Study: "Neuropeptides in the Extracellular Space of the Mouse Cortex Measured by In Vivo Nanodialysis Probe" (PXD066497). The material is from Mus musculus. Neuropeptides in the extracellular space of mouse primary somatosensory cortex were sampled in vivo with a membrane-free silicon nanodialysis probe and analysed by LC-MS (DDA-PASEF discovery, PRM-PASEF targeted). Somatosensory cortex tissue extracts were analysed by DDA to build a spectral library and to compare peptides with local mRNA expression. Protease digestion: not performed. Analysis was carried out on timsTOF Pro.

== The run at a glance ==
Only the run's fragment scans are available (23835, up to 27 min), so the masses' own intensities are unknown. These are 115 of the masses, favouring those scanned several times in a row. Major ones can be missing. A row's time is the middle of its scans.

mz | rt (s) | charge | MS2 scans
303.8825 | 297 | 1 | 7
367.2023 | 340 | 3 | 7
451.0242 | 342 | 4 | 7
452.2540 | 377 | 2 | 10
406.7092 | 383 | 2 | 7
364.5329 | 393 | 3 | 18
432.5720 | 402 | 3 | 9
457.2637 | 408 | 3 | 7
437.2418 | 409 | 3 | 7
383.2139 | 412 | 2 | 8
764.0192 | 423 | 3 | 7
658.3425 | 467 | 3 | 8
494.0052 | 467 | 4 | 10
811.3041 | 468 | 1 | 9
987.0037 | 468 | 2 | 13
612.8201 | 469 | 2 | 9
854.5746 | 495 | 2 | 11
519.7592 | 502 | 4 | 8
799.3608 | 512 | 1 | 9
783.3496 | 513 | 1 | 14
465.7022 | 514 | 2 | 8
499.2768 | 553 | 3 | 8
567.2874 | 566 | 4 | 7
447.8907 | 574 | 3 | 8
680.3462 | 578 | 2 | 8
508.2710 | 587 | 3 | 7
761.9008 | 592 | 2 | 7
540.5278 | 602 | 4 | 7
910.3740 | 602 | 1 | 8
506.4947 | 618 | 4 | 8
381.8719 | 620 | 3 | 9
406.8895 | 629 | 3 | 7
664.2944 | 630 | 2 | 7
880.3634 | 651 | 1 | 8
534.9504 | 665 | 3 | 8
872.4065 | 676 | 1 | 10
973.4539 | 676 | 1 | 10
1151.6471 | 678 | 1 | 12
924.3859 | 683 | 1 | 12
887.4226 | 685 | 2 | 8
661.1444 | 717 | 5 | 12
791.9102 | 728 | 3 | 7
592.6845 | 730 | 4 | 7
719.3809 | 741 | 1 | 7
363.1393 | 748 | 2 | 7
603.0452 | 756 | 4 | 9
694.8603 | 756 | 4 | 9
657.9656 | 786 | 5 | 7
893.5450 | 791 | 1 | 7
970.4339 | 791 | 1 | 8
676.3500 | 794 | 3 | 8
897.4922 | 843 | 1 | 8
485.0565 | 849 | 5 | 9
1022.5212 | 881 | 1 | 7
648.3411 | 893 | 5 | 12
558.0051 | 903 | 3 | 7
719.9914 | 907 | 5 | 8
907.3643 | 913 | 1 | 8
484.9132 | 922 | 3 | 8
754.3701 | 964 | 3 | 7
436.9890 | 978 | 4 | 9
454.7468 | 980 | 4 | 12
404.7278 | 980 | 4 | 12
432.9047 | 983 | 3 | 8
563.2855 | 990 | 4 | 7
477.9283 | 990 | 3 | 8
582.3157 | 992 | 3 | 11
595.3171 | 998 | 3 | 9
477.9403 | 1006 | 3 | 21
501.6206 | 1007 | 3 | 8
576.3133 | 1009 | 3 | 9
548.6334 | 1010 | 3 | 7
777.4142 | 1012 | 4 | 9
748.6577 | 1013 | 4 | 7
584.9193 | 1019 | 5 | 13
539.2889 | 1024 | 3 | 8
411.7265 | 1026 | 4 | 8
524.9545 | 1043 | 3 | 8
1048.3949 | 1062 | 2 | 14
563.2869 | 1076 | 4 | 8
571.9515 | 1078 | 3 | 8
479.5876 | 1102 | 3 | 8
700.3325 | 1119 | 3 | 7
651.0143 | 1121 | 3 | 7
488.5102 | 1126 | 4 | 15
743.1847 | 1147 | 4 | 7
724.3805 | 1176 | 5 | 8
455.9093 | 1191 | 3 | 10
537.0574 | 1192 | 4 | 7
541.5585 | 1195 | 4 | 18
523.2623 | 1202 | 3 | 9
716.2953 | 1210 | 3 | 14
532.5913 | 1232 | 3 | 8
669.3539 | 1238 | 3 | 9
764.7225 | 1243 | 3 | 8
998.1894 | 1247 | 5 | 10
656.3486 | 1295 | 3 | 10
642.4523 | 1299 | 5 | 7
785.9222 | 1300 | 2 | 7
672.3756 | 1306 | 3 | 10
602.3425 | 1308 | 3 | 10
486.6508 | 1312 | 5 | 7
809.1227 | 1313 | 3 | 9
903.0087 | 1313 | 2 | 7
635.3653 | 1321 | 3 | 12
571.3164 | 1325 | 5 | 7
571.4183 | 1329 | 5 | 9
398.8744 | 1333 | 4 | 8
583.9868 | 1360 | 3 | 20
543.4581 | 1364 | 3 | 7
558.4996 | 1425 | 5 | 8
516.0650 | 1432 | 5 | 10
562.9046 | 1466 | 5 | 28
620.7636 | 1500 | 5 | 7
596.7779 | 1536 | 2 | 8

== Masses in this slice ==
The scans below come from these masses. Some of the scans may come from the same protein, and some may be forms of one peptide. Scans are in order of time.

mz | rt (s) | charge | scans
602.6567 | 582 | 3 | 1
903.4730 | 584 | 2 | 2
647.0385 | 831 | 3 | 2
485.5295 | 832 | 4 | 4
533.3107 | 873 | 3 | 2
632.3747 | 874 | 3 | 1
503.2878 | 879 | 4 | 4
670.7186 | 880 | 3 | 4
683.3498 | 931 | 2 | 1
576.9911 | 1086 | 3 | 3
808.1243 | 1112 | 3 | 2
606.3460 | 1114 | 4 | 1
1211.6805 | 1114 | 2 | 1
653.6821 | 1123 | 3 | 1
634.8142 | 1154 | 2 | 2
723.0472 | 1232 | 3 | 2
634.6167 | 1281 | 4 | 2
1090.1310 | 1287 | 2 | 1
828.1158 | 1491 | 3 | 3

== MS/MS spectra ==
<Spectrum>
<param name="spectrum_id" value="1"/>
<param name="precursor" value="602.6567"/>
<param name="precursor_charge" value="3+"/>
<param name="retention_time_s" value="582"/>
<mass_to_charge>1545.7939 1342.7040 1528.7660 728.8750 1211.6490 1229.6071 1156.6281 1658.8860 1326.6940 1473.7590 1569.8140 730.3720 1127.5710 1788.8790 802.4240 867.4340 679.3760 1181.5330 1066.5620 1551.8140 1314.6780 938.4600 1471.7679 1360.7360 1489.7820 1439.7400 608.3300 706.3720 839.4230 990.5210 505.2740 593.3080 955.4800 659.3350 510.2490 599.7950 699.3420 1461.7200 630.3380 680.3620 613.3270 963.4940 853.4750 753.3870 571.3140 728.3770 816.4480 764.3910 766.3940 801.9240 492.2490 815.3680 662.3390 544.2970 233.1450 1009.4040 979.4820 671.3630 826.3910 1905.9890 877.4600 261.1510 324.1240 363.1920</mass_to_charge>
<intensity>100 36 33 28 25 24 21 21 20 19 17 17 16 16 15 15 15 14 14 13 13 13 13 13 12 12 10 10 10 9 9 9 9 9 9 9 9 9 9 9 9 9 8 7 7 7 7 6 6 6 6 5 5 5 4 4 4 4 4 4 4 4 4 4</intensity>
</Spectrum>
Candidate: FIADHIRHHAKYLNA
Probability: 0.99
Could also be: none close
Protein: S-formylglutathione hydrolase (Esd, Q9R0P3)
Peak identities:
| m/z | ion |
|---|---|
| 608.3300 | y5 |
| 679.3760 | y6 |
| 816.4480 | y7 |
| 680.3620 | y11++ |
| 1545.7939 | y13 |
| 1658.8860 | y14 |
| 853.4750 | b7 |
| 990.5210 | b8 |
| 1127.5710 | b9 |
| 1326.6940 | b11 |
| 1489.7820 | b12 |
| 801.9240 | b13++ |
| 662.3390 | y6-NH3 |
| 1342.7040 | y11-NH3 |
| 728.8750 | y12-H2O++ |
| 1528.7660 | y13-NH3 |
| 764.3910 | y13-H2O++ |
| 1471.7679 | b12-H2O |

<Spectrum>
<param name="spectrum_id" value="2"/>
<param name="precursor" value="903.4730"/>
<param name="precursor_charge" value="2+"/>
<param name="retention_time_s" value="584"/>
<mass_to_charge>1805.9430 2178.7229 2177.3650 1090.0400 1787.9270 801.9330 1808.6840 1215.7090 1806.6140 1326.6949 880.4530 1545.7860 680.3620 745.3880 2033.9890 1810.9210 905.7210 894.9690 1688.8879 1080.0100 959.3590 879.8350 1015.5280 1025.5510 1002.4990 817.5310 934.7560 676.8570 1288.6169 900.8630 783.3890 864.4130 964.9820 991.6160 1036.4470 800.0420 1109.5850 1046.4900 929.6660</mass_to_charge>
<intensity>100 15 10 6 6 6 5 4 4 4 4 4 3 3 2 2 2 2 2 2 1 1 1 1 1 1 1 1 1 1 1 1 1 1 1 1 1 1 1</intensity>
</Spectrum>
Same neutral mass as scan 1, in a different charge state and at about the same time. Recurring here: scan 1's b11, b13++, y11++ and y13.
Candidate: FIADHIRHHAKYLNA
Probability: 0.90
Could also be: none close
Protein: S-formylglutathione hydrolase (Esd, Q9R0P3)
Peak identities:
| m/z | ion |
|---|---|
| 1109.5850 | y9 |
| 680.3620 | y11++ |
| 1545.7860 | y13 |
| 1326.6949 | b11 |
| 745.3880 | b12++ |
| 801.9330 | b13++ |
| 894.9690 | prec-NH3++ |
| 1805.9430 | prec |

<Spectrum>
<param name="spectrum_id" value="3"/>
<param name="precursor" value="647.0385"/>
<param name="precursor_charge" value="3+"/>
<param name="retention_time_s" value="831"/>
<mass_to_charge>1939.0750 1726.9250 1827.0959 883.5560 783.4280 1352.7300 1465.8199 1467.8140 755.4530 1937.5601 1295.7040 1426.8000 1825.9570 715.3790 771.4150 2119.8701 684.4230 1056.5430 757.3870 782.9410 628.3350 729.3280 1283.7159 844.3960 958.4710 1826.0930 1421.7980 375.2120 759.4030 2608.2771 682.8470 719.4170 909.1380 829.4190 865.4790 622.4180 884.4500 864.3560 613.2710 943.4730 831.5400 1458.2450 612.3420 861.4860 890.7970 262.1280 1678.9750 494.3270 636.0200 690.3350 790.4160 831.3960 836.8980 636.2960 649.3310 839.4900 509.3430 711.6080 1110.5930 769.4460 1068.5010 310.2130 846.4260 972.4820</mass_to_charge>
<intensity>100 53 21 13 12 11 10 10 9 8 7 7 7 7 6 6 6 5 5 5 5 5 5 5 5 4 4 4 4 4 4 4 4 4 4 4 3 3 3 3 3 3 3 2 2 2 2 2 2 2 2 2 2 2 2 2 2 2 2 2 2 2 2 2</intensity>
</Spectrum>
Candidate: LVGKDMANQVKAPLVLKD
Probability: 0.99
Could also be: none close
Protein: Parkinson disease protein 7 homolog (Park7, Q99LX0)
Peak identities:
| m/z | ion |
|---|---|
| 684.4230 | y6 |
| 755.4530 | y7 |
| 883.5560 | y8 |
| 1426.8000 | y13 |
| 771.4150 | y14++ |
| 1726.9250 | y16 |
| 715.3790 | b7 |
| 829.4190 | b8 |
| 1056.5430 | b10 |
| 628.3350 | b12++ |
| 1352.7300 | b13 |
| 1465.8199 | b14 |
| 782.9410 | b15++ |
| 839.4900 | b16++ |
| 310.2130 | internal-PLV |

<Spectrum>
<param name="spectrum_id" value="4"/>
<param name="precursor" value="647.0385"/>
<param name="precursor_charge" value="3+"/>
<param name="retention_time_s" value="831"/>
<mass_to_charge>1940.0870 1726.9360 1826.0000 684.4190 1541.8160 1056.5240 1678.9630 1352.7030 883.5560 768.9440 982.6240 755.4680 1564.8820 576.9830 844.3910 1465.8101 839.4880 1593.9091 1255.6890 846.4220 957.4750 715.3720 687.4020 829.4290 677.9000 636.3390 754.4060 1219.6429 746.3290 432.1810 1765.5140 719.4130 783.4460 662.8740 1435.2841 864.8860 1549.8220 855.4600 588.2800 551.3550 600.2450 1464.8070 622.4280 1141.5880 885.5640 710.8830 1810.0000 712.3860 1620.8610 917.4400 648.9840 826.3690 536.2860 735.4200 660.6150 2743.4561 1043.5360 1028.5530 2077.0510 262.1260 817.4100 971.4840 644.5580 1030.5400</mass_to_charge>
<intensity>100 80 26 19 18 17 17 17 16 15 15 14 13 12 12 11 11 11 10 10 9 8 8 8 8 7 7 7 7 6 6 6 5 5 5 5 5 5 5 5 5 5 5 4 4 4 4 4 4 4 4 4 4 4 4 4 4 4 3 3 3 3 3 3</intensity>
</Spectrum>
The same precursor as scan 3 and at about the same time. The peaks in common include that scan's b10, b13, b14, b16++, y6, y7, y8 and y16.
Candidate: LVGKDMANQVKAPLVLKD
Probability: 0.99
Could also be: none close
Protein: Parkinson disease protein 7 homolog (Park7, Q99LX0)
Peak identities:
| m/z | ion |
|---|---|
| 684.4190 | y6 |
| 755.4680 | y7 |
| 883.5560 | y8 |
| 982.6240 | y9 |
| 1541.8160 | y14 |
| 1726.9360 | y16 |
| 1826.0000 | y17 |
| 715.3720 | b7 |
| 829.4290 | b8 |
| 957.4750 | b9 |
| 1056.5240 | b10 |
| 1255.6890 | b12 |
| 1352.7030 | b13 |
| 1465.8101 | b14 |
| 1564.8820 | b15 |
| 839.4880 | b16++ |
| 855.4600 | y16-NH3++ |
| 1028.5530 | a10 |

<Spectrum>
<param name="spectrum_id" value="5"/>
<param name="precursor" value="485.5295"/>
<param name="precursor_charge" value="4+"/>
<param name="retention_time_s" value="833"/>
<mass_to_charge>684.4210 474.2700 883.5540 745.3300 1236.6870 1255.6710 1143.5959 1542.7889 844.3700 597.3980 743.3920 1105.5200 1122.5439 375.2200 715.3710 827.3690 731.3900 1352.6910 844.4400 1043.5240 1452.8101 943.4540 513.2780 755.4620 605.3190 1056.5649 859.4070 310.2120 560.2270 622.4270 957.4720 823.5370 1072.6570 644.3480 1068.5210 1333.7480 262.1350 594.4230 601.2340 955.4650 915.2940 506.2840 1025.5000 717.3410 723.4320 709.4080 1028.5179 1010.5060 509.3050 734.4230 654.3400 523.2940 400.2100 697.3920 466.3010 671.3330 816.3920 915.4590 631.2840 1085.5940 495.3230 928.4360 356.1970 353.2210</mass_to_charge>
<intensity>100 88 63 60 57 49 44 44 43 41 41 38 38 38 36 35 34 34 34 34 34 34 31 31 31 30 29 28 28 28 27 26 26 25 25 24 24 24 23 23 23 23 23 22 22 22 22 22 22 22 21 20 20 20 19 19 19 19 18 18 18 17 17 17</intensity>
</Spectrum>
The same neutral mass as scan 3, at another charge and at about the same time. The peaks in common include scan 3's b7, y6, y7 and y8.
Candidate: LVGKDMANQVKAPLVLKD
Probability: 0.90
Could also be: none close
Protein: Parkinson disease protein 7 homolog (Park7, Q99LX0)
Peak identities:
| m/z | ion |
|---|---|
| 262.1350 | y2 |
| 375.2200 | y3 |
| 684.4210 | y6 |
| 755.4620 | y7 |
| 883.5540 | y8 |
| 644.3480 | b6 |
| 715.3710 | b7 |
| 957.4720 | b9 |
| 1255.6710 | b12 |
| 310.2120 | internal-PLV |

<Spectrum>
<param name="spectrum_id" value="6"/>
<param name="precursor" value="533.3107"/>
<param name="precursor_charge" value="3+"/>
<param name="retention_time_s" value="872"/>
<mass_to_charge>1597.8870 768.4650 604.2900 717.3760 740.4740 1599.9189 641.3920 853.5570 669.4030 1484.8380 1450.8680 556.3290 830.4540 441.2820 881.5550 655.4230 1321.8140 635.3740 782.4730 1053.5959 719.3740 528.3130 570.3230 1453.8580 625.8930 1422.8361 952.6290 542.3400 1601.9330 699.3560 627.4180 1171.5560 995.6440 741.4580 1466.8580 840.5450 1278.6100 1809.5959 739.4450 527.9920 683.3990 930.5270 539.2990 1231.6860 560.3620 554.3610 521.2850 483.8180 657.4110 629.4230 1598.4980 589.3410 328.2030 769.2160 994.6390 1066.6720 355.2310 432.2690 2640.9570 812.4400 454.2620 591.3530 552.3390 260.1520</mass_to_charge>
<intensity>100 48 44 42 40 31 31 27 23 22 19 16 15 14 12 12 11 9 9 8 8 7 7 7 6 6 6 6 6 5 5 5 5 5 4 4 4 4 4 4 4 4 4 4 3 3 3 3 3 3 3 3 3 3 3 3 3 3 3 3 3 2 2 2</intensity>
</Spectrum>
Candidate: (ac)-ASKRALVILAKGAEE
Probability: 0.99
Could also be: none close
Protein: Parkinson disease protein 7 homolog (Park7, Q99LX0)
Peak identities:
| m/z | ion |
|---|---|
| 604.2900 | y6 |
| 717.3760 | y7 |
| 830.4540 | y8 |
| 635.3740 | y12++ |
| 556.3290 | b5 |
| 669.4030 | b6 |
| 768.4650 | b7 |
| 881.5550 | b8 |
| 441.2820 | b8++ |
| 994.6390 | b9 |
| 625.8930 | b12++ |
| 1321.8140 | b13 |
| 1450.8680 | b14 |
| 699.3560 | y7-H2O |
| 812.4400 | y8-H2O |
| 1466.8580 | y14-H2O |
| 539.2990 | b5-NH3 |
| 432.2690 | b8-H2O++ |
| 740.4740 | a7 |
| 853.5570 | a8 |

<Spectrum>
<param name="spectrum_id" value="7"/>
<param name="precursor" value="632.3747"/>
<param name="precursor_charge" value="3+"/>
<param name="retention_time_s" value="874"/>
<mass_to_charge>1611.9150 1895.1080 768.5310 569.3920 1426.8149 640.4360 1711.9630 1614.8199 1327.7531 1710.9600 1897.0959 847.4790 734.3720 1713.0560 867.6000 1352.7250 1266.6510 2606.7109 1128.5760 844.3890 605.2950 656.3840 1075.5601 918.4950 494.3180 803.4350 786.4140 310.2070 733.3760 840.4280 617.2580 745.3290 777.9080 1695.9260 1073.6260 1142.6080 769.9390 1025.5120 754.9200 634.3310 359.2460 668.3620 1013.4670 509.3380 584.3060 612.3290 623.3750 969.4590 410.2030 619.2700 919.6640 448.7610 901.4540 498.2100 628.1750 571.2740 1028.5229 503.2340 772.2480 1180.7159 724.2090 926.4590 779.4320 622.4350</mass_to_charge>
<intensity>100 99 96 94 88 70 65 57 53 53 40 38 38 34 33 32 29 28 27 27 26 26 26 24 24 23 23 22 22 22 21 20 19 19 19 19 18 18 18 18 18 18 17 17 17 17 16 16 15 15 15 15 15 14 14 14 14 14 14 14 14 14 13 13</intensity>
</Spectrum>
Candidate: ALVGKDMANQVKAPLVLK
Probability: 0.99
Could also be: none close
Protein: Parkinson disease protein 7 homolog (Park7, Q99LX0)
Peak identities:
| m/z | ion |
|---|---|
| 569.3920 | y5 |
| 640.4360 | y6 |
| 768.5310 | y7 |
| 867.6000 | y8 |
| 656.3840 | y12++ |
| 1426.8149 | y13 |
| 1611.9150 | y15 |
| 1710.9600 | y16 |
| 786.4140 | b8 |
| 1028.5229 | b10 |
| 847.4790 | y16-NH3++ |
| 1895.1080 | prec |
| 1711.9630 | y16 isotope |

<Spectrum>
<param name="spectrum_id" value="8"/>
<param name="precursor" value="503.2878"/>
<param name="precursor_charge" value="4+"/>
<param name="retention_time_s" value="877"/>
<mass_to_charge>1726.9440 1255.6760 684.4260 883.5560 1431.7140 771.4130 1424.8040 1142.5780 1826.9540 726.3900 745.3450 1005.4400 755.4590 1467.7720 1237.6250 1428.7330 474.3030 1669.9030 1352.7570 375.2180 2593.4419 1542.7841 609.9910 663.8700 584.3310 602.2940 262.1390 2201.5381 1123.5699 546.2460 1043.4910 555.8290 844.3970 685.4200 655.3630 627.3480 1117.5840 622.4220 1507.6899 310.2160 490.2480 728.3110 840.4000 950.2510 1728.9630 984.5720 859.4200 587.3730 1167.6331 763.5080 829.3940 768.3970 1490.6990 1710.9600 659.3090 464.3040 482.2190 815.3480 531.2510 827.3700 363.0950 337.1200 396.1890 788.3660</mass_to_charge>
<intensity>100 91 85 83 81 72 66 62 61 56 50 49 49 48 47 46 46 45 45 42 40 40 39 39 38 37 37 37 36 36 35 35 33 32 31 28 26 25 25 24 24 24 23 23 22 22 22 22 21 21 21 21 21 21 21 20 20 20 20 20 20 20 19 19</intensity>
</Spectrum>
Against scan 3, the neutral mass is about 71.03 Da heavier. The peaks in common include scan 3's y6, y7, y8, y14++ and y16.
Candidate: ALVGKDMANQVKAPLVLKD
Probability: 0.99
Could also be: none close
Protein: Parkinson disease protein 7 homolog (Park7, Q99LX0)
Peak identities:
| m/z | ion |
|---|---|
| 262.1390 | y2 |
| 375.2180 | y3 |
| 587.3730 | y5 |
| 684.4260 | y6 |
| 755.4590 | y7 |
| 883.5560 | y8 |
| 771.4130 | y14++ |
| 1669.9030 | y15 |
| 1726.9440 | y16 |
| 584.3310 | b6 |
| 1255.6760 | b12 |
| 663.8700 | b13++ |
| 768.3970 | b8-H2O |

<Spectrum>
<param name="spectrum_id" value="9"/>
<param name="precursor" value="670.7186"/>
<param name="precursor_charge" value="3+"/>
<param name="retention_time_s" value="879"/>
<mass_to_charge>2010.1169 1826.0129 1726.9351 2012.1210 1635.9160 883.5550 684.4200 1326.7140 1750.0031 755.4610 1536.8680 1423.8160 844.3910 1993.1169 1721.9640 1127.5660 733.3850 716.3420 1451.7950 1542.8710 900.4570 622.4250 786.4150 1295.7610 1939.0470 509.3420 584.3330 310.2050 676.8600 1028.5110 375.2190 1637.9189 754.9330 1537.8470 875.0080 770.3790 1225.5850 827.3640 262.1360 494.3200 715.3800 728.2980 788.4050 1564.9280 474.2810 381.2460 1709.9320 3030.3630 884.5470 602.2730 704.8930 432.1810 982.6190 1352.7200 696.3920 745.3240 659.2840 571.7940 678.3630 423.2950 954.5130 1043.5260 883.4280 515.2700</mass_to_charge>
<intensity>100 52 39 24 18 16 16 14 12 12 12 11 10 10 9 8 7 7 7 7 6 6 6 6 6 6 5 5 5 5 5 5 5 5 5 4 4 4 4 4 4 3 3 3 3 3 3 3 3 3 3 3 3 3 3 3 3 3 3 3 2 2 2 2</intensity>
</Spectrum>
Same neutral mass as scan 8, at another charge and at about the same time. Recurring here: that scan's b6, y2, y3, y6, y7, y8 and y16.
Candidate: ALVGKDMANQVKAPLVLKD
Probability: 0.99
Could also be: none close
Protein: Parkinson disease protein 7 homolog (Park7, Q99LX0)
Peak identities:
| m/z | ion |
|---|---|
| 262.1360 | y2 |
| 375.2190 | y3 |
| 474.2810 | y4 |
| 684.4200 | y6 |
| 755.4610 | y7 |
| 883.5550 | y8 |
| 982.6190 | y9 |
| 1295.7610 | y12 |
| 1726.9351 | y16 |
| 1826.0129 | y17 |
| 584.3330 | b6 |
| 715.3800 | b7 |
| 786.4150 | b8 |
| 900.4570 | b9 |
| 1028.5110 | b10 |
| 1127.5660 | b11 |
| 1326.7140 | b13 |
| 1536.8680 | b15 |
| 1635.9160 | b16 |
| 875.0080 | b17++ |
| 704.8930 | y13-H2O++ |
| 1709.9320 | y16-NH3 |
| 883.4280 | b9-NH3 |
| 2010.1169 | prec |
| 381.2460 | internal-APLV |
| 423.2950 | internal-PLVL |

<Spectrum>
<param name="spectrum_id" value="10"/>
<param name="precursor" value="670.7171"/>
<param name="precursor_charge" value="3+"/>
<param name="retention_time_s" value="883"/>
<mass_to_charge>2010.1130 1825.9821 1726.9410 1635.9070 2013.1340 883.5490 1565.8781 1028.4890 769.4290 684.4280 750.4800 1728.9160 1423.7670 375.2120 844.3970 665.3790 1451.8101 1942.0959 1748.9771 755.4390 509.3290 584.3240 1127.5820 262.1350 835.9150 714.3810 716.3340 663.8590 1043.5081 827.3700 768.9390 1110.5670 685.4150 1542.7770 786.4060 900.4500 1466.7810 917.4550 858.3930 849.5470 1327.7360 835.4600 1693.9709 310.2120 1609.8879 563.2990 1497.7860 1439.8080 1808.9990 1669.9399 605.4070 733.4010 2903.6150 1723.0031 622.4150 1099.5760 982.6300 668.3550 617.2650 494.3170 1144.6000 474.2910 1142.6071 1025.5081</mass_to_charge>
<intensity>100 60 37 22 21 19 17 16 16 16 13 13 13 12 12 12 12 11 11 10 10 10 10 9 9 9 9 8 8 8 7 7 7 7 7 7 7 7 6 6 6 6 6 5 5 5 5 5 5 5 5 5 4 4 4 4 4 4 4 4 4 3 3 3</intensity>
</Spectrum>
Same precursor as scan 9 and at about the same time. Shared peaks include scan 9's b16, y2, y4, y6, y8, y9, y16 and y17.
Candidate: ALVGKDMANQVKAPLVLKD
Probability: 0.99
Could also be: none close
Protein: Parkinson disease protein 7 homolog (Park7, Q99LX0)
Peak identities:
| m/z | ion |
|---|---|
| 262.1350 | y2 |
| 474.2910 | y4 |
| 684.4280 | y6 |
| 883.5490 | y8 |
| 982.6300 | y9 |
| 1669.9399 | y15 |
| 835.4600 | y15++ |
| 1726.9410 | y16 |
| 1825.9821 | y17 |
| 786.4060 | b8 |
| 900.4500 | b9 |
| 1127.5820 | b11 |
| 663.8590 | b13++ |
| 1423.7670 | b14 |
| 768.9390 | b15++ |
| 1635.9070 | b16 |
| 1748.9771 | b17 |
| 1808.9990 | y17-NH3 |
| 1110.5670 | b11-NH3 |
| 310.2120 | internal-PLV |

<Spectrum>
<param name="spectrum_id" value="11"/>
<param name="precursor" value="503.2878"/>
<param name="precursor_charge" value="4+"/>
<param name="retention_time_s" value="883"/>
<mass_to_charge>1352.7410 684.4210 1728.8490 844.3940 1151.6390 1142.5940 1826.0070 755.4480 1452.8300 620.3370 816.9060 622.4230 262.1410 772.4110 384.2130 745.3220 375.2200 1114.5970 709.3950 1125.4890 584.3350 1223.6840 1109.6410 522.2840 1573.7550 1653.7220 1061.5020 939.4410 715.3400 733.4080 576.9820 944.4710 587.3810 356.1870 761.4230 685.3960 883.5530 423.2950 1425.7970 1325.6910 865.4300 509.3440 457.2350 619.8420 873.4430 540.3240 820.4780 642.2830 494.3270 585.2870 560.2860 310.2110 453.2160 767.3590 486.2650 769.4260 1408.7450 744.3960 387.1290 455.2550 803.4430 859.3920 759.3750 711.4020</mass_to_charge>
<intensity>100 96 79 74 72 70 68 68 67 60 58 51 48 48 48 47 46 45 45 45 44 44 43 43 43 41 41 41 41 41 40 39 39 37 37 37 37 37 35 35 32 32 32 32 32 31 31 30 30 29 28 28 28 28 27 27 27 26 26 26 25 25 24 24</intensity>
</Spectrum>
Same precursor as scan 8 and at about the same time. The peaks in common include scan 8's b6, y2, y3, y6 and y8.
Candidate: ALVGKDMANQVKAPLVLKD
Probability: 0.90
Could also be: none close
Protein: Parkinson disease protein 7 homolog (Park7, Q99LX0)
Peak identities:
| m/z | ion |
|---|---|
| 262.1410 | y2 |
| 375.2200 | y3 |
| 684.4210 | y6 |
| 883.5530 | y8 |
| 1826.0070 | y17 |
| 584.3350 | b6 |

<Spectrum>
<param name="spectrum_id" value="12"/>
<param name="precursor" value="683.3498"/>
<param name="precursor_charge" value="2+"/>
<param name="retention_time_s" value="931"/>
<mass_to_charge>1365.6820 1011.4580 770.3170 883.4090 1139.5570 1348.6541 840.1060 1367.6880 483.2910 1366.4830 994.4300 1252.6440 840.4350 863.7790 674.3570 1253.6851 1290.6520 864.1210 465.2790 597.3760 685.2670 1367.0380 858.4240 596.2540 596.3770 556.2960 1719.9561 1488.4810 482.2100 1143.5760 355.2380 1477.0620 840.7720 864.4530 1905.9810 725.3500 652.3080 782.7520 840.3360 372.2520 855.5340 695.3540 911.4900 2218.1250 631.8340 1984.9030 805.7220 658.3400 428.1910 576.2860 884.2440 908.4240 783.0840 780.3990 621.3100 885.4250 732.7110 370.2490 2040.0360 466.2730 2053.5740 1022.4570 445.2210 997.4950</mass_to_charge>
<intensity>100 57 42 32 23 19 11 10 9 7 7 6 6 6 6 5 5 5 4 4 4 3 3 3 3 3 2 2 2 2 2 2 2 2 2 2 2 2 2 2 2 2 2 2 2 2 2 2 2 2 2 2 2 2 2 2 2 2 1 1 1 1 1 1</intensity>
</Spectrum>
Candidate: (ac)-ALKQISSNRCFG
Probability: 0.99
Could also be: none close
Protein: S-formylglutathione hydrolase (Esd, Q9R0P3)
Peak identities:
| m/z | ion |
|---|---|
| 482.2100 | y4 |
| 596.2540 | y5 |
| 770.3170 | y7 |
| 883.4090 | y8 |
| 1011.4580 | y9 |
| 1139.5570 | y10 |
| 1252.6440 | y11 |
| 355.2380 | b3 |
| 483.2910 | b4 |
| 596.3770 | b5 |
| 1143.5760 | b10 |
| 1290.6520 | b11 |
| 994.4300 | y9-NH3 |
| 465.2790 | b4-H2O |
| 466.2730 | b4-NH3 |
| 674.3570 | prec-H2O++ |
| 1365.6820 | prec |

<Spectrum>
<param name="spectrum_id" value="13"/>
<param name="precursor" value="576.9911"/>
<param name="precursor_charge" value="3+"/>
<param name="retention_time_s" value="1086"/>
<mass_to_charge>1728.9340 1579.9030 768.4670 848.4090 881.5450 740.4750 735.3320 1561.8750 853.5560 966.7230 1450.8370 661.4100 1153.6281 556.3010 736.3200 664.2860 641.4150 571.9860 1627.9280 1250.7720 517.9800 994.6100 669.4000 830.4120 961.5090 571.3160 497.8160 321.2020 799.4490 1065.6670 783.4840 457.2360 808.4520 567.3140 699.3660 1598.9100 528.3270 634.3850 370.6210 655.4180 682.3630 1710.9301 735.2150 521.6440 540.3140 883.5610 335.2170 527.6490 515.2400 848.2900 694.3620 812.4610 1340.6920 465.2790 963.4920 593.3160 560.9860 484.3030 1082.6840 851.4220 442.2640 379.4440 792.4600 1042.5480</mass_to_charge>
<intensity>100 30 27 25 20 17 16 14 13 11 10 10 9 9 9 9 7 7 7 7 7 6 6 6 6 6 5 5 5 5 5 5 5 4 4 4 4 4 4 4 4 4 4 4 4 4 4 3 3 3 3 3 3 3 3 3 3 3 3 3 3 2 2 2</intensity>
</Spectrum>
Compared with scan 6, this peptide measures about 131.04 Da heavier. The peaks in common include that scan's b6, b7, b8 and b14. Shifted by that mass: that scan's y6 to 735.3320 (y7 here), y7 to 848.4090 (y8 here), y8 to 961.5090 (y9 here).
Candidate: (ac)-ASKRALVILAKGAEEM
Probability: 0.99
Could also be: none close
Protein: Parkinson disease protein 7 homolog (Park7, Q99LX0)
Peak identities:
| m/z | ion |
|---|---|
| 664.2860 | y6 |
| 735.3320 | y7 |
| 848.4090 | y8 |
| 961.5090 | y9 |
| 808.4520 | y15++ |
| 669.4000 | b6 |
| 768.4670 | b7 |
| 881.5450 | b8 |
| 497.8160 | b9++ |
| 1065.6670 | b10 |
| 1250.7720 | b12 |
| 661.4100 | b13++ |
| 1450.8370 | b14 |
| 1579.9030 | b15 |
| 830.4120 | y8-H2O |
| 1042.5480 | y10-H2O |
| 1598.9100 | y15-NH3 |
| 799.4490 | y15-H2O++ |
| 1561.8750 | b15-H2O |
| 740.4750 | a7 |
| 853.5560 | a8 |
| 571.3160 | prec-NH3+++ |

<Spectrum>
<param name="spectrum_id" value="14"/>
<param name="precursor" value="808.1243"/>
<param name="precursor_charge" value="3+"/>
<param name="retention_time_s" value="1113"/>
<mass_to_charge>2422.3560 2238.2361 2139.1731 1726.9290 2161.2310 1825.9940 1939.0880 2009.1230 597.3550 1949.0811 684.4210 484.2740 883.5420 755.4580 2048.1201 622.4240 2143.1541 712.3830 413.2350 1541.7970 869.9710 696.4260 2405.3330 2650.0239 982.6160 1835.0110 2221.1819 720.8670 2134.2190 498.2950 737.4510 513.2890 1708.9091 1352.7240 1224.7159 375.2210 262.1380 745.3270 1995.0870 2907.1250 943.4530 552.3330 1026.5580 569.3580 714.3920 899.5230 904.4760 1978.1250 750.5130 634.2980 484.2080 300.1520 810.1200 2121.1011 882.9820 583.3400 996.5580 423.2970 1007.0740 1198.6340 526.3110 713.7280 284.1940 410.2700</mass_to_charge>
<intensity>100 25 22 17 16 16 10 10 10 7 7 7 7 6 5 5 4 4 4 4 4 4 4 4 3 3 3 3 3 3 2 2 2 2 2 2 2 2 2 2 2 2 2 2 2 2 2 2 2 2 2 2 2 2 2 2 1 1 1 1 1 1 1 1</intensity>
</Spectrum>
Relative to scan 9, this peptide measures about 412.22 Da heavier. Shared peaks include that scan's y2, y3, y6, y7, y8, y9, y16 and y17. Shifted by that mass: that scan's b6 to 996.5580 (b10 here), b8 to 1198.6340 (b12 here), b15 to 1949.0811 (b19 here), b16 to 2048.1201 (b20 here).
Candidate: AIVEALVGKDMANQVKAPLVLKD
Probability: 0.99
Could also be: none close
Protein: Parkinson disease protein 7 homolog (Park7, Q99LX0)
Peak identities:
| m/z | ion |
|---|---|
| 262.1380 | y2 |
| 375.2210 | y3 |
| 684.4210 | y6 |
| 755.4580 | y7 |
| 883.5420 | y8 |
| 982.6160 | y9 |
| 1224.7159 | y11 |
| 1541.7970 | y14 |
| 1726.9290 | y16 |
| 1825.9940 | y17 |
| 1939.0880 | y18 |
| 2139.1731 | y20 |
| 713.7280 | y20+++ |
| 2238.2361 | y21 |
| 284.1940 | b3 |
| 413.2350 | b4 |
| 484.2740 | b5 |
| 597.3550 | b6 |
| 696.4260 | b7 |
| 996.5580 | b10 |
| 1198.6340 | b12 |
| 720.8670 | b14++ |
| 869.9710 | b17++ |
| 1949.0811 | b19 |
| 2048.1201 | b20 |
| 2161.2310 | b21 |
| 569.3580 | y5-H2O |
| 737.4510 | y7-H2O |
| 1708.9091 | y16-H2O |
| 2221.1819 | y21-NH3 |
| 2422.3560 | prec |
| 300.1520 | internal-VEA |
| 410.2700 | internal-KAPL |

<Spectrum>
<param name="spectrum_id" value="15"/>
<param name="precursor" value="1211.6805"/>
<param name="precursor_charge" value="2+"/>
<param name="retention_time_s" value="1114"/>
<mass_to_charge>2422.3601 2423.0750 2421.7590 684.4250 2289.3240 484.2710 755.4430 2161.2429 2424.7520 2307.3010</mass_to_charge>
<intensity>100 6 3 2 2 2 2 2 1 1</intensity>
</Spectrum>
The same neutral mass as scan 14, at another charge and at about the same time. The peaks in common include scan 14's b5, b21 and y6.
Candidate: AIVEALVGKDMANQVKAPLVLKD
Probability: 0.60
Could also be: none close
Protein: Parkinson disease protein 7 homolog (Park7, Q99LX0), if the peptide is right
Peak identities:
| m/z | ion |
|---|---|
| 684.4250 | y6 |
| 484.2710 | b5 |
| 2161.2429 | b21 |
| 2289.3240 | b22 |
| 2422.3601 | prec |

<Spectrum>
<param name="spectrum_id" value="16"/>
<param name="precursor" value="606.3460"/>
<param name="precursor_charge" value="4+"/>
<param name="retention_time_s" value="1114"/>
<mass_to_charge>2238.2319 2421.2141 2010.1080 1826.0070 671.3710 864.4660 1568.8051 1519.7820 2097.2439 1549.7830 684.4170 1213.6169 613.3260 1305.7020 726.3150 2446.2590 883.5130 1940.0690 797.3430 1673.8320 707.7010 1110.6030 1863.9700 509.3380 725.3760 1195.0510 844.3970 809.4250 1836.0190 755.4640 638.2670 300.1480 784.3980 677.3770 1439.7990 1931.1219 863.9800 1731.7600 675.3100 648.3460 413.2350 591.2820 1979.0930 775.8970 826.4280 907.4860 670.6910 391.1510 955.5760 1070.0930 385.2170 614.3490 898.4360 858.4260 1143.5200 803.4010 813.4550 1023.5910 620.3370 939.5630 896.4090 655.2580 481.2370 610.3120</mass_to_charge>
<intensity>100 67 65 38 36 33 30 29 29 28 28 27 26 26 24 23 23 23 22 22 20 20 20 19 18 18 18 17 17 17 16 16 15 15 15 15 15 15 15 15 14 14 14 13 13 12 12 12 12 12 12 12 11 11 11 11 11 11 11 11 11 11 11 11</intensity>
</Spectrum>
Same neutral mass as scan 14, at another charge and at about the same time. Recurring here: scan 14's b4, y6, y7, y17 and y21.
Candidate: AIVEALVGKDMANQVKAPLVLKD
Probability: 0.90
Could also be: none close
Protein: Parkinson disease protein 7 homolog (Park7, Q99LX0)
Peak identities:
| m/z | ion |
|---|---|
| 684.4170 | y6 |
| 755.4640 | y7 |
| 863.9800 | y16++ |
| 1826.0070 | y17 |
| 2010.1080 | y19 |
| 1070.0930 | y20++ |
| 2238.2319 | y21 |
| 413.2350 | b4 |
| 1836.0190 | b18 |
| 1110.6030 | b11-NH3 |
| 648.3460 | b13-NH3++ |

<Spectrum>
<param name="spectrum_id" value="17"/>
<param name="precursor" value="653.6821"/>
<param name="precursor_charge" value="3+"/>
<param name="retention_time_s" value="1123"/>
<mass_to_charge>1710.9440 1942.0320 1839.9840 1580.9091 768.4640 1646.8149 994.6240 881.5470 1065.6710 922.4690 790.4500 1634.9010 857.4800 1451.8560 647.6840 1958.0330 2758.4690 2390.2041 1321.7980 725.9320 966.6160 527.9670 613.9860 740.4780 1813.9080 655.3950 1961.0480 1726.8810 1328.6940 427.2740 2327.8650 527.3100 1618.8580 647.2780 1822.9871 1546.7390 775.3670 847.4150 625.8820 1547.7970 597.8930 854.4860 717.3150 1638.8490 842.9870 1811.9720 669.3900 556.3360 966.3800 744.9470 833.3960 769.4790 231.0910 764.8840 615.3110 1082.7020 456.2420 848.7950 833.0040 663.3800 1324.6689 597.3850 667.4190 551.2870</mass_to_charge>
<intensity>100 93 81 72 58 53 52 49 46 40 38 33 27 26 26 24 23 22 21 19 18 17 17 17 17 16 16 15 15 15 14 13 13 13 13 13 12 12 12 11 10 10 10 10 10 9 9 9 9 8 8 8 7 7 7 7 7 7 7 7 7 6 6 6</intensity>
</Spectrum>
Compared with scan 13, this peptide measures about 230.07 Da heavier. Shared peaks include scan 13's b6, b7, b8 and b10.
Candidate: (ac)-ASKRALVILAKGAEEMET
Probability: 0.90
Could also be: none close
Protein: Parkinson disease protein 7 homolog (Park7, Q99LX0)
Peak identities:
| m/z | ion |
|---|---|
| 669.3900 | b6 |
| 768.4640 | b7 |
| 881.5470 | b8 |
| 994.6240 | b9 |
| 1065.6710 | b10 |
| 597.3850 | b11++ |
| 1321.7980 | b13 |
| 725.9320 | b14++ |
| 790.4500 | b15++ |
| 1710.9440 | b16 |
| 1839.9840 | b17 |
| 231.0910 | y2-H2O |
| 647.6840 | prec-H2O+++ |

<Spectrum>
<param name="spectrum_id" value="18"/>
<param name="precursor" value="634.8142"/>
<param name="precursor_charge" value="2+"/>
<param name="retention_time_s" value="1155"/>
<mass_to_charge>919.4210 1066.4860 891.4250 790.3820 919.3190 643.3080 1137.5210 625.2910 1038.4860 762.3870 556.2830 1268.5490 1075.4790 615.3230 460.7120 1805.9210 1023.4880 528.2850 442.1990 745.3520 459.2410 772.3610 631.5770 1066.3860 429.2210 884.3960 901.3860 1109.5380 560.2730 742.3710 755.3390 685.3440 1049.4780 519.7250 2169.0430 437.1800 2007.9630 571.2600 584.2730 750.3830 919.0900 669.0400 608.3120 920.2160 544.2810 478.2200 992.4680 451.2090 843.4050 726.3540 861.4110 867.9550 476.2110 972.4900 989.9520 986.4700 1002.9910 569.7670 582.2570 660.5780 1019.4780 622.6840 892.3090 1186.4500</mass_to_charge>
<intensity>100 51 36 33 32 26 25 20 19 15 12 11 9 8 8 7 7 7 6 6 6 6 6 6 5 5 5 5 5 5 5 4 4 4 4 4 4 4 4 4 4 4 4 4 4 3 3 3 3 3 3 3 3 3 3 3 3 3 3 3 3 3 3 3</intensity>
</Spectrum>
Candidate: SRGPGTSFEFAL
Probability: 0.99
Could also be: none close
Protein: Parkinson disease protein 7 homolog (Park7, Q99LX0)
Peak identities:
| m/z | ion |
|---|---|
| 556.2830 | b6 |
| 643.3080 | b7 |
| 790.3820 | b8 |
| 919.4210 | b9 |
| 1066.4860 | b10 |
| 1137.5210 | b11 |
| 608.3120 | y5-H2O |
| 625.2910 | b7-H2O |
| 772.3610 | b8-H2O |
| 451.2090 | b9-H2O++ |
| 1049.4780 | b10-NH3 |
| 560.2730 | b11-H2O++ |
| 528.2850 | a6 |
| 762.3870 | a8 |
| 891.4250 | a9 |
| 1038.4860 | a10 |

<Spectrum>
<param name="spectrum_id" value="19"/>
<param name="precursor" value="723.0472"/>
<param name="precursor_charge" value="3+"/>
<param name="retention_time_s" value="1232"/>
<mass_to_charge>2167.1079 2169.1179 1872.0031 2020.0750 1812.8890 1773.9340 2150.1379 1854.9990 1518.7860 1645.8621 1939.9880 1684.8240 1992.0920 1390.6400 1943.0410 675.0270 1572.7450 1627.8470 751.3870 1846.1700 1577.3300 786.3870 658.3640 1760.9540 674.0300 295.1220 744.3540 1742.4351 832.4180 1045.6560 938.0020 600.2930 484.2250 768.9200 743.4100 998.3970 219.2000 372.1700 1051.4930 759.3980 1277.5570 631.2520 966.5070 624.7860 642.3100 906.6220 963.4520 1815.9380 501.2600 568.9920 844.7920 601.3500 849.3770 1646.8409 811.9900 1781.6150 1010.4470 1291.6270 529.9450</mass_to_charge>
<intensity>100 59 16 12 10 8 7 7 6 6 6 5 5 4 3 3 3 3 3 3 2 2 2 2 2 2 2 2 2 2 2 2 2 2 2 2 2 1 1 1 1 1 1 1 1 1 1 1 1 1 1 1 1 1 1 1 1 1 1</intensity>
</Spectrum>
Candidate: (ac)-ALKQISSNRCFGGLQKVFE
Probability: 0.85
Could also be: none close
Protein: S-formylglutathione hydrolase (Esd, Q9R0P3)
Peak identities:
| m/z | ion |
|---|---|
| 786.3870 | y14++ |
| 1684.8240 | y15 |
| 1812.8890 | y16 |
| 759.3980 | b14++ |
| 1645.8621 | b15 |
| 1773.9340 | b16 |
| 2020.0750 | b18 |
| 1627.8470 | b15-H2O |
| 1854.9990 | b17-H2O |
| 1992.0920 | a18 |

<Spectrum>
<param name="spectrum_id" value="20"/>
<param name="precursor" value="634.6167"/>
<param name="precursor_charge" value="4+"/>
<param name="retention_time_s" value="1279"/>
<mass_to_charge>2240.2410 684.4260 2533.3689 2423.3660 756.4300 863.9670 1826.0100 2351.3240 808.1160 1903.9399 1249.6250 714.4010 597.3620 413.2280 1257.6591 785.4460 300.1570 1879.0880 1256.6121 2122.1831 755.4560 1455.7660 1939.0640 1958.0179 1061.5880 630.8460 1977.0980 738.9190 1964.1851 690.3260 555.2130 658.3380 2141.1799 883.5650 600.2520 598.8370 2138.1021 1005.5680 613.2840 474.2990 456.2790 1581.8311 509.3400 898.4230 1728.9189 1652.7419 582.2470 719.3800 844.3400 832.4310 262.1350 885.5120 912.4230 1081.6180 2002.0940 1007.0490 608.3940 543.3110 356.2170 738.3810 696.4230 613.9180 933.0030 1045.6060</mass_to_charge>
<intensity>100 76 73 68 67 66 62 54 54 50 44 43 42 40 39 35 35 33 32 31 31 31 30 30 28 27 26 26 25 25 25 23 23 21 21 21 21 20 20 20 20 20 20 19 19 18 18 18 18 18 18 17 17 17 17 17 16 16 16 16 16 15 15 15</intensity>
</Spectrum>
Against scan 16, the neutral mass is about 113.08 Da heavier. Recurring here: that scan's y6, y7, y16++ and y17. Shifted by that mass: that scan's y21 to 2351.3240 (y22 here).
Candidate: LAIVEALVGKDMANQVKAPLVLKD
Probability: 0.90
Could also be: none close
Protein: Parkinson disease protein 7 homolog (Park7, Q99LX0)
Peak identities:
| m/z | ion |
|---|---|
| 262.1350 | y2 |
| 474.2990 | y4 |
| 684.4260 | y6 |
| 755.4560 | y7 |
| 883.5650 | y8 |
| 863.9670 | y16++ |
| 1826.0100 | y17 |
| 1939.0640 | y18 |
| 1005.5680 | y19++ |
| 2351.3240 | y22 |
| 808.1160 | y23+++ |
| 597.3620 | b6 |
| 456.2790 | y4-H2O |
| 2122.1831 | y20-NH3 |
| 1061.5880 | y20-NH3++ |

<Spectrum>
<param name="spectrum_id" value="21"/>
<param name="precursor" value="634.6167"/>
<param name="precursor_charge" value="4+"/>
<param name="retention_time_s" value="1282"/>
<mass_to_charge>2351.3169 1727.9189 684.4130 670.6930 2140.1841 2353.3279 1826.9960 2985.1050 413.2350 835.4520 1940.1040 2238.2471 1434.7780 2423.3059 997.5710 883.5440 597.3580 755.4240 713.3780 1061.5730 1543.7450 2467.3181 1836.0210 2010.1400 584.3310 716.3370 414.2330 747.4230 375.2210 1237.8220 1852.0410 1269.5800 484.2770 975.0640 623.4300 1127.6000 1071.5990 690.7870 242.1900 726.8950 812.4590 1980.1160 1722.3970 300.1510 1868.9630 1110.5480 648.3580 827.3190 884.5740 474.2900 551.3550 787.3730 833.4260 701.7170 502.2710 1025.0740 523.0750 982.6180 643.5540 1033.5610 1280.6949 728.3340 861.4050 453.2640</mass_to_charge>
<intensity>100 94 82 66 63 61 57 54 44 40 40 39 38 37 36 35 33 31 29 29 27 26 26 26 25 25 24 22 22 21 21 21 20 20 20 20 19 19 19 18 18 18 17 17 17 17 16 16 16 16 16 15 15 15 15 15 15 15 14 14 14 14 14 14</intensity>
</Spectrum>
The same precursor as scan 20 and at about the same time. Shared peaks include scan 20's b6, y4 and y22.
Candidate: LAIVEALVGKDMANQVKAPLVLKD
Probability: 0.90
Could also be: none close
Protein: Parkinson disease protein 7 homolog (Park7, Q99LX0)
Peak identities:
| m/z | ion |
|---|---|
| 375.2210 | y3 |
| 474.2900 | y4 |
| 883.5440 | y8 |
| 982.6180 | y9 |
| 2010.1400 | y19 |
| 2238.2471 | y21 |
| 2351.3169 | y22 |
| 597.3580 | b6 |
| 713.3780 | b14++ |
| 1852.0410 | b18 |
| 975.0640 | b19++ |
| 1061.5730 | y20-NH3++ |
| 413.2350 | internal-AIVE |

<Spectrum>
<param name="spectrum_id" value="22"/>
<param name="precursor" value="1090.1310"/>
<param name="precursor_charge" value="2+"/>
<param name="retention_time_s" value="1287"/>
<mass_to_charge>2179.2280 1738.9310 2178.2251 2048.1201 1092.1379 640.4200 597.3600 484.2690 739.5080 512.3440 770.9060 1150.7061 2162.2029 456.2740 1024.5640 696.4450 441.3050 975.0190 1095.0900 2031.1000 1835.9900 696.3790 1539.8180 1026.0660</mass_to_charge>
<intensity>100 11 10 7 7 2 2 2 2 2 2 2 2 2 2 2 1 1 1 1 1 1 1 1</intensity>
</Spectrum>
Against scan 14, this peptide measures about 243.10 Da lighter. Shared peaks include scan 14's b5, b6 and b20. Shifted by that mass: that scan's y7 to 512.3440 (y5 here), y9 to 739.5080 (y7 here).
Candidate: AIVEALVGKDMANQVKAPLVL
Probability: 0.90
Could also be: none close
Protein: Parkinson disease protein 7 homolog (Park7, Q99LX0)
Peak identities:
| m/z | ion |
|---|---|
| 441.3050 | y4 |
| 512.3440 | y5 |
| 739.5080 | y7 |
| 484.2690 | b5 |
| 597.3600 | b6 |
| 1539.8180 | b15 |
| 1738.9310 | b17 |
| 1835.9900 | b18 |
| 2048.1201 | b20 |
| 1024.5640 | b20++ |
| 2031.1000 | b20-NH3 |
| 2179.2280 | prec |

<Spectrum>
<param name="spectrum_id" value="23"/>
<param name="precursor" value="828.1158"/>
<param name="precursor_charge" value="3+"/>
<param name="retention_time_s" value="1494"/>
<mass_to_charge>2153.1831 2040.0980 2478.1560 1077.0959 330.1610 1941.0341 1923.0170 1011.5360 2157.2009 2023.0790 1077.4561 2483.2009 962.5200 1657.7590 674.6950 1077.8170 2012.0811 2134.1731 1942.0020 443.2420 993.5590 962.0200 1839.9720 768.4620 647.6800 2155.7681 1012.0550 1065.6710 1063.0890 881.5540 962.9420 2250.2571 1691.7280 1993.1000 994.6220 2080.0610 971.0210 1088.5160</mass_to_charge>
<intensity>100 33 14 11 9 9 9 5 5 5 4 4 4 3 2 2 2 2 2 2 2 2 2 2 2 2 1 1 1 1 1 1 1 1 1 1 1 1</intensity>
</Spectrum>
Relative to scan 17, the neutral mass is about 523.30 Da heavier. The peaks in common include that scan's b7, b8, b9, b10 and b17.
Candidate: (ac)-ASKRALVILAKGAEEMETVIPVD
Probability: 0.90
Could also be: none close
Protein: Parkinson disease protein 7 homolog (Park7, Q99LX0)
Peak identities:
| m/z | ion |
|---|---|
| 330.1610 | y3 |
| 443.2420 | y4 |
| 768.4620 | b7 |
| 881.5540 | b8 |
| 994.6220 | b9 |
| 1065.6710 | b10 |
| 1839.9720 | b17 |
| 1941.0341 | b18 |
| 971.0210 | b18++ |
| 2040.0980 | b19 |
| 2153.1831 | b20 |
| 1077.0959 | b20++ |
| 2250.2571 | b21 |
| 1923.0170 | b18-H2O |
| 962.0200 | b18-H2O++ |
| 962.5200 | b18-NH3++ |
| 2023.0790 | b19-NH3 |
| 1011.5360 | b19-H2O++ |
| 1012.0550 | b19-NH3++ |

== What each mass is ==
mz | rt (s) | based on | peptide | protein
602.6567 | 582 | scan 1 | FIADHIRHHAKYLNA | Esd
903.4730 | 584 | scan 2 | FIADHIRHHAKYLNA | Esd
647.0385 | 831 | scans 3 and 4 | LVGKDMANQVKAPLVLKD | Park7
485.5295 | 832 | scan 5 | LVGKDMANQVKAPLVLKD | Park7
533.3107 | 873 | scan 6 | (ac)-ASKRALVILAKGAEE | Park7
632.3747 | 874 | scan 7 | ALVGKDMANQVKAPLVLK | Park7
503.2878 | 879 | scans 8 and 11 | ALVGKDMANQVKAPLVLKD | Park7
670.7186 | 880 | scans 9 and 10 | ALVGKDMANQVKAPLVLKD | Park7
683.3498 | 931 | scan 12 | (ac)-ALKQISSNRCFG | Esd
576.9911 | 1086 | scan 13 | (ac)-ASKRALVILAKGAEEM | Park7
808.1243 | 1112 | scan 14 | AIVEALVGKDMANQVKAPLVLKD | Park7
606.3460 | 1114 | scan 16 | AIVEALVGKDMANQVKAPLVLKD | Park7
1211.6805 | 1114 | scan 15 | AIVEALVGKDMANQVKAPLVLKD (uncertain) | Park7, if the peptide is right
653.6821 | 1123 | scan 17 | (ac)-ASKRALVILAKGAEEMET | Park7
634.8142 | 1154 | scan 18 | SRGPGTSFEFAL | Park7
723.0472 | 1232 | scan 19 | (ac)-ALKQISSNRCFGGLQKVFE | Esd
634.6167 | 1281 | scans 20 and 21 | LAIVEALVGKDMANQVKAPLVLKD | Park7
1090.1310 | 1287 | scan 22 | AIVEALVGKDMANQVKAPLVL | Park7
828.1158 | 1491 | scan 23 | (ac)-ASKRALVILAKGAEEMETVIPVD | Park7

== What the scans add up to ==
- Scans 1, 2, 12 and 19: 3 peptides of S-formylglutathione hydrolase (Esd, Q9R0P3). These scans cover residues 2-20 and 268-282 of its 282 residues.
- Scans 3, 4, 5, 6, 7, 8, 9, 10, 11, 13, 14, 16, 17, 18, 20, 21, 22 and 23: 11 peptides of Parkinson disease protein 7 homolog (Park7, Q99LX0). These scans cover residues 2-24 and 155-189 of its 189 residues. Scan 15 may belong here too.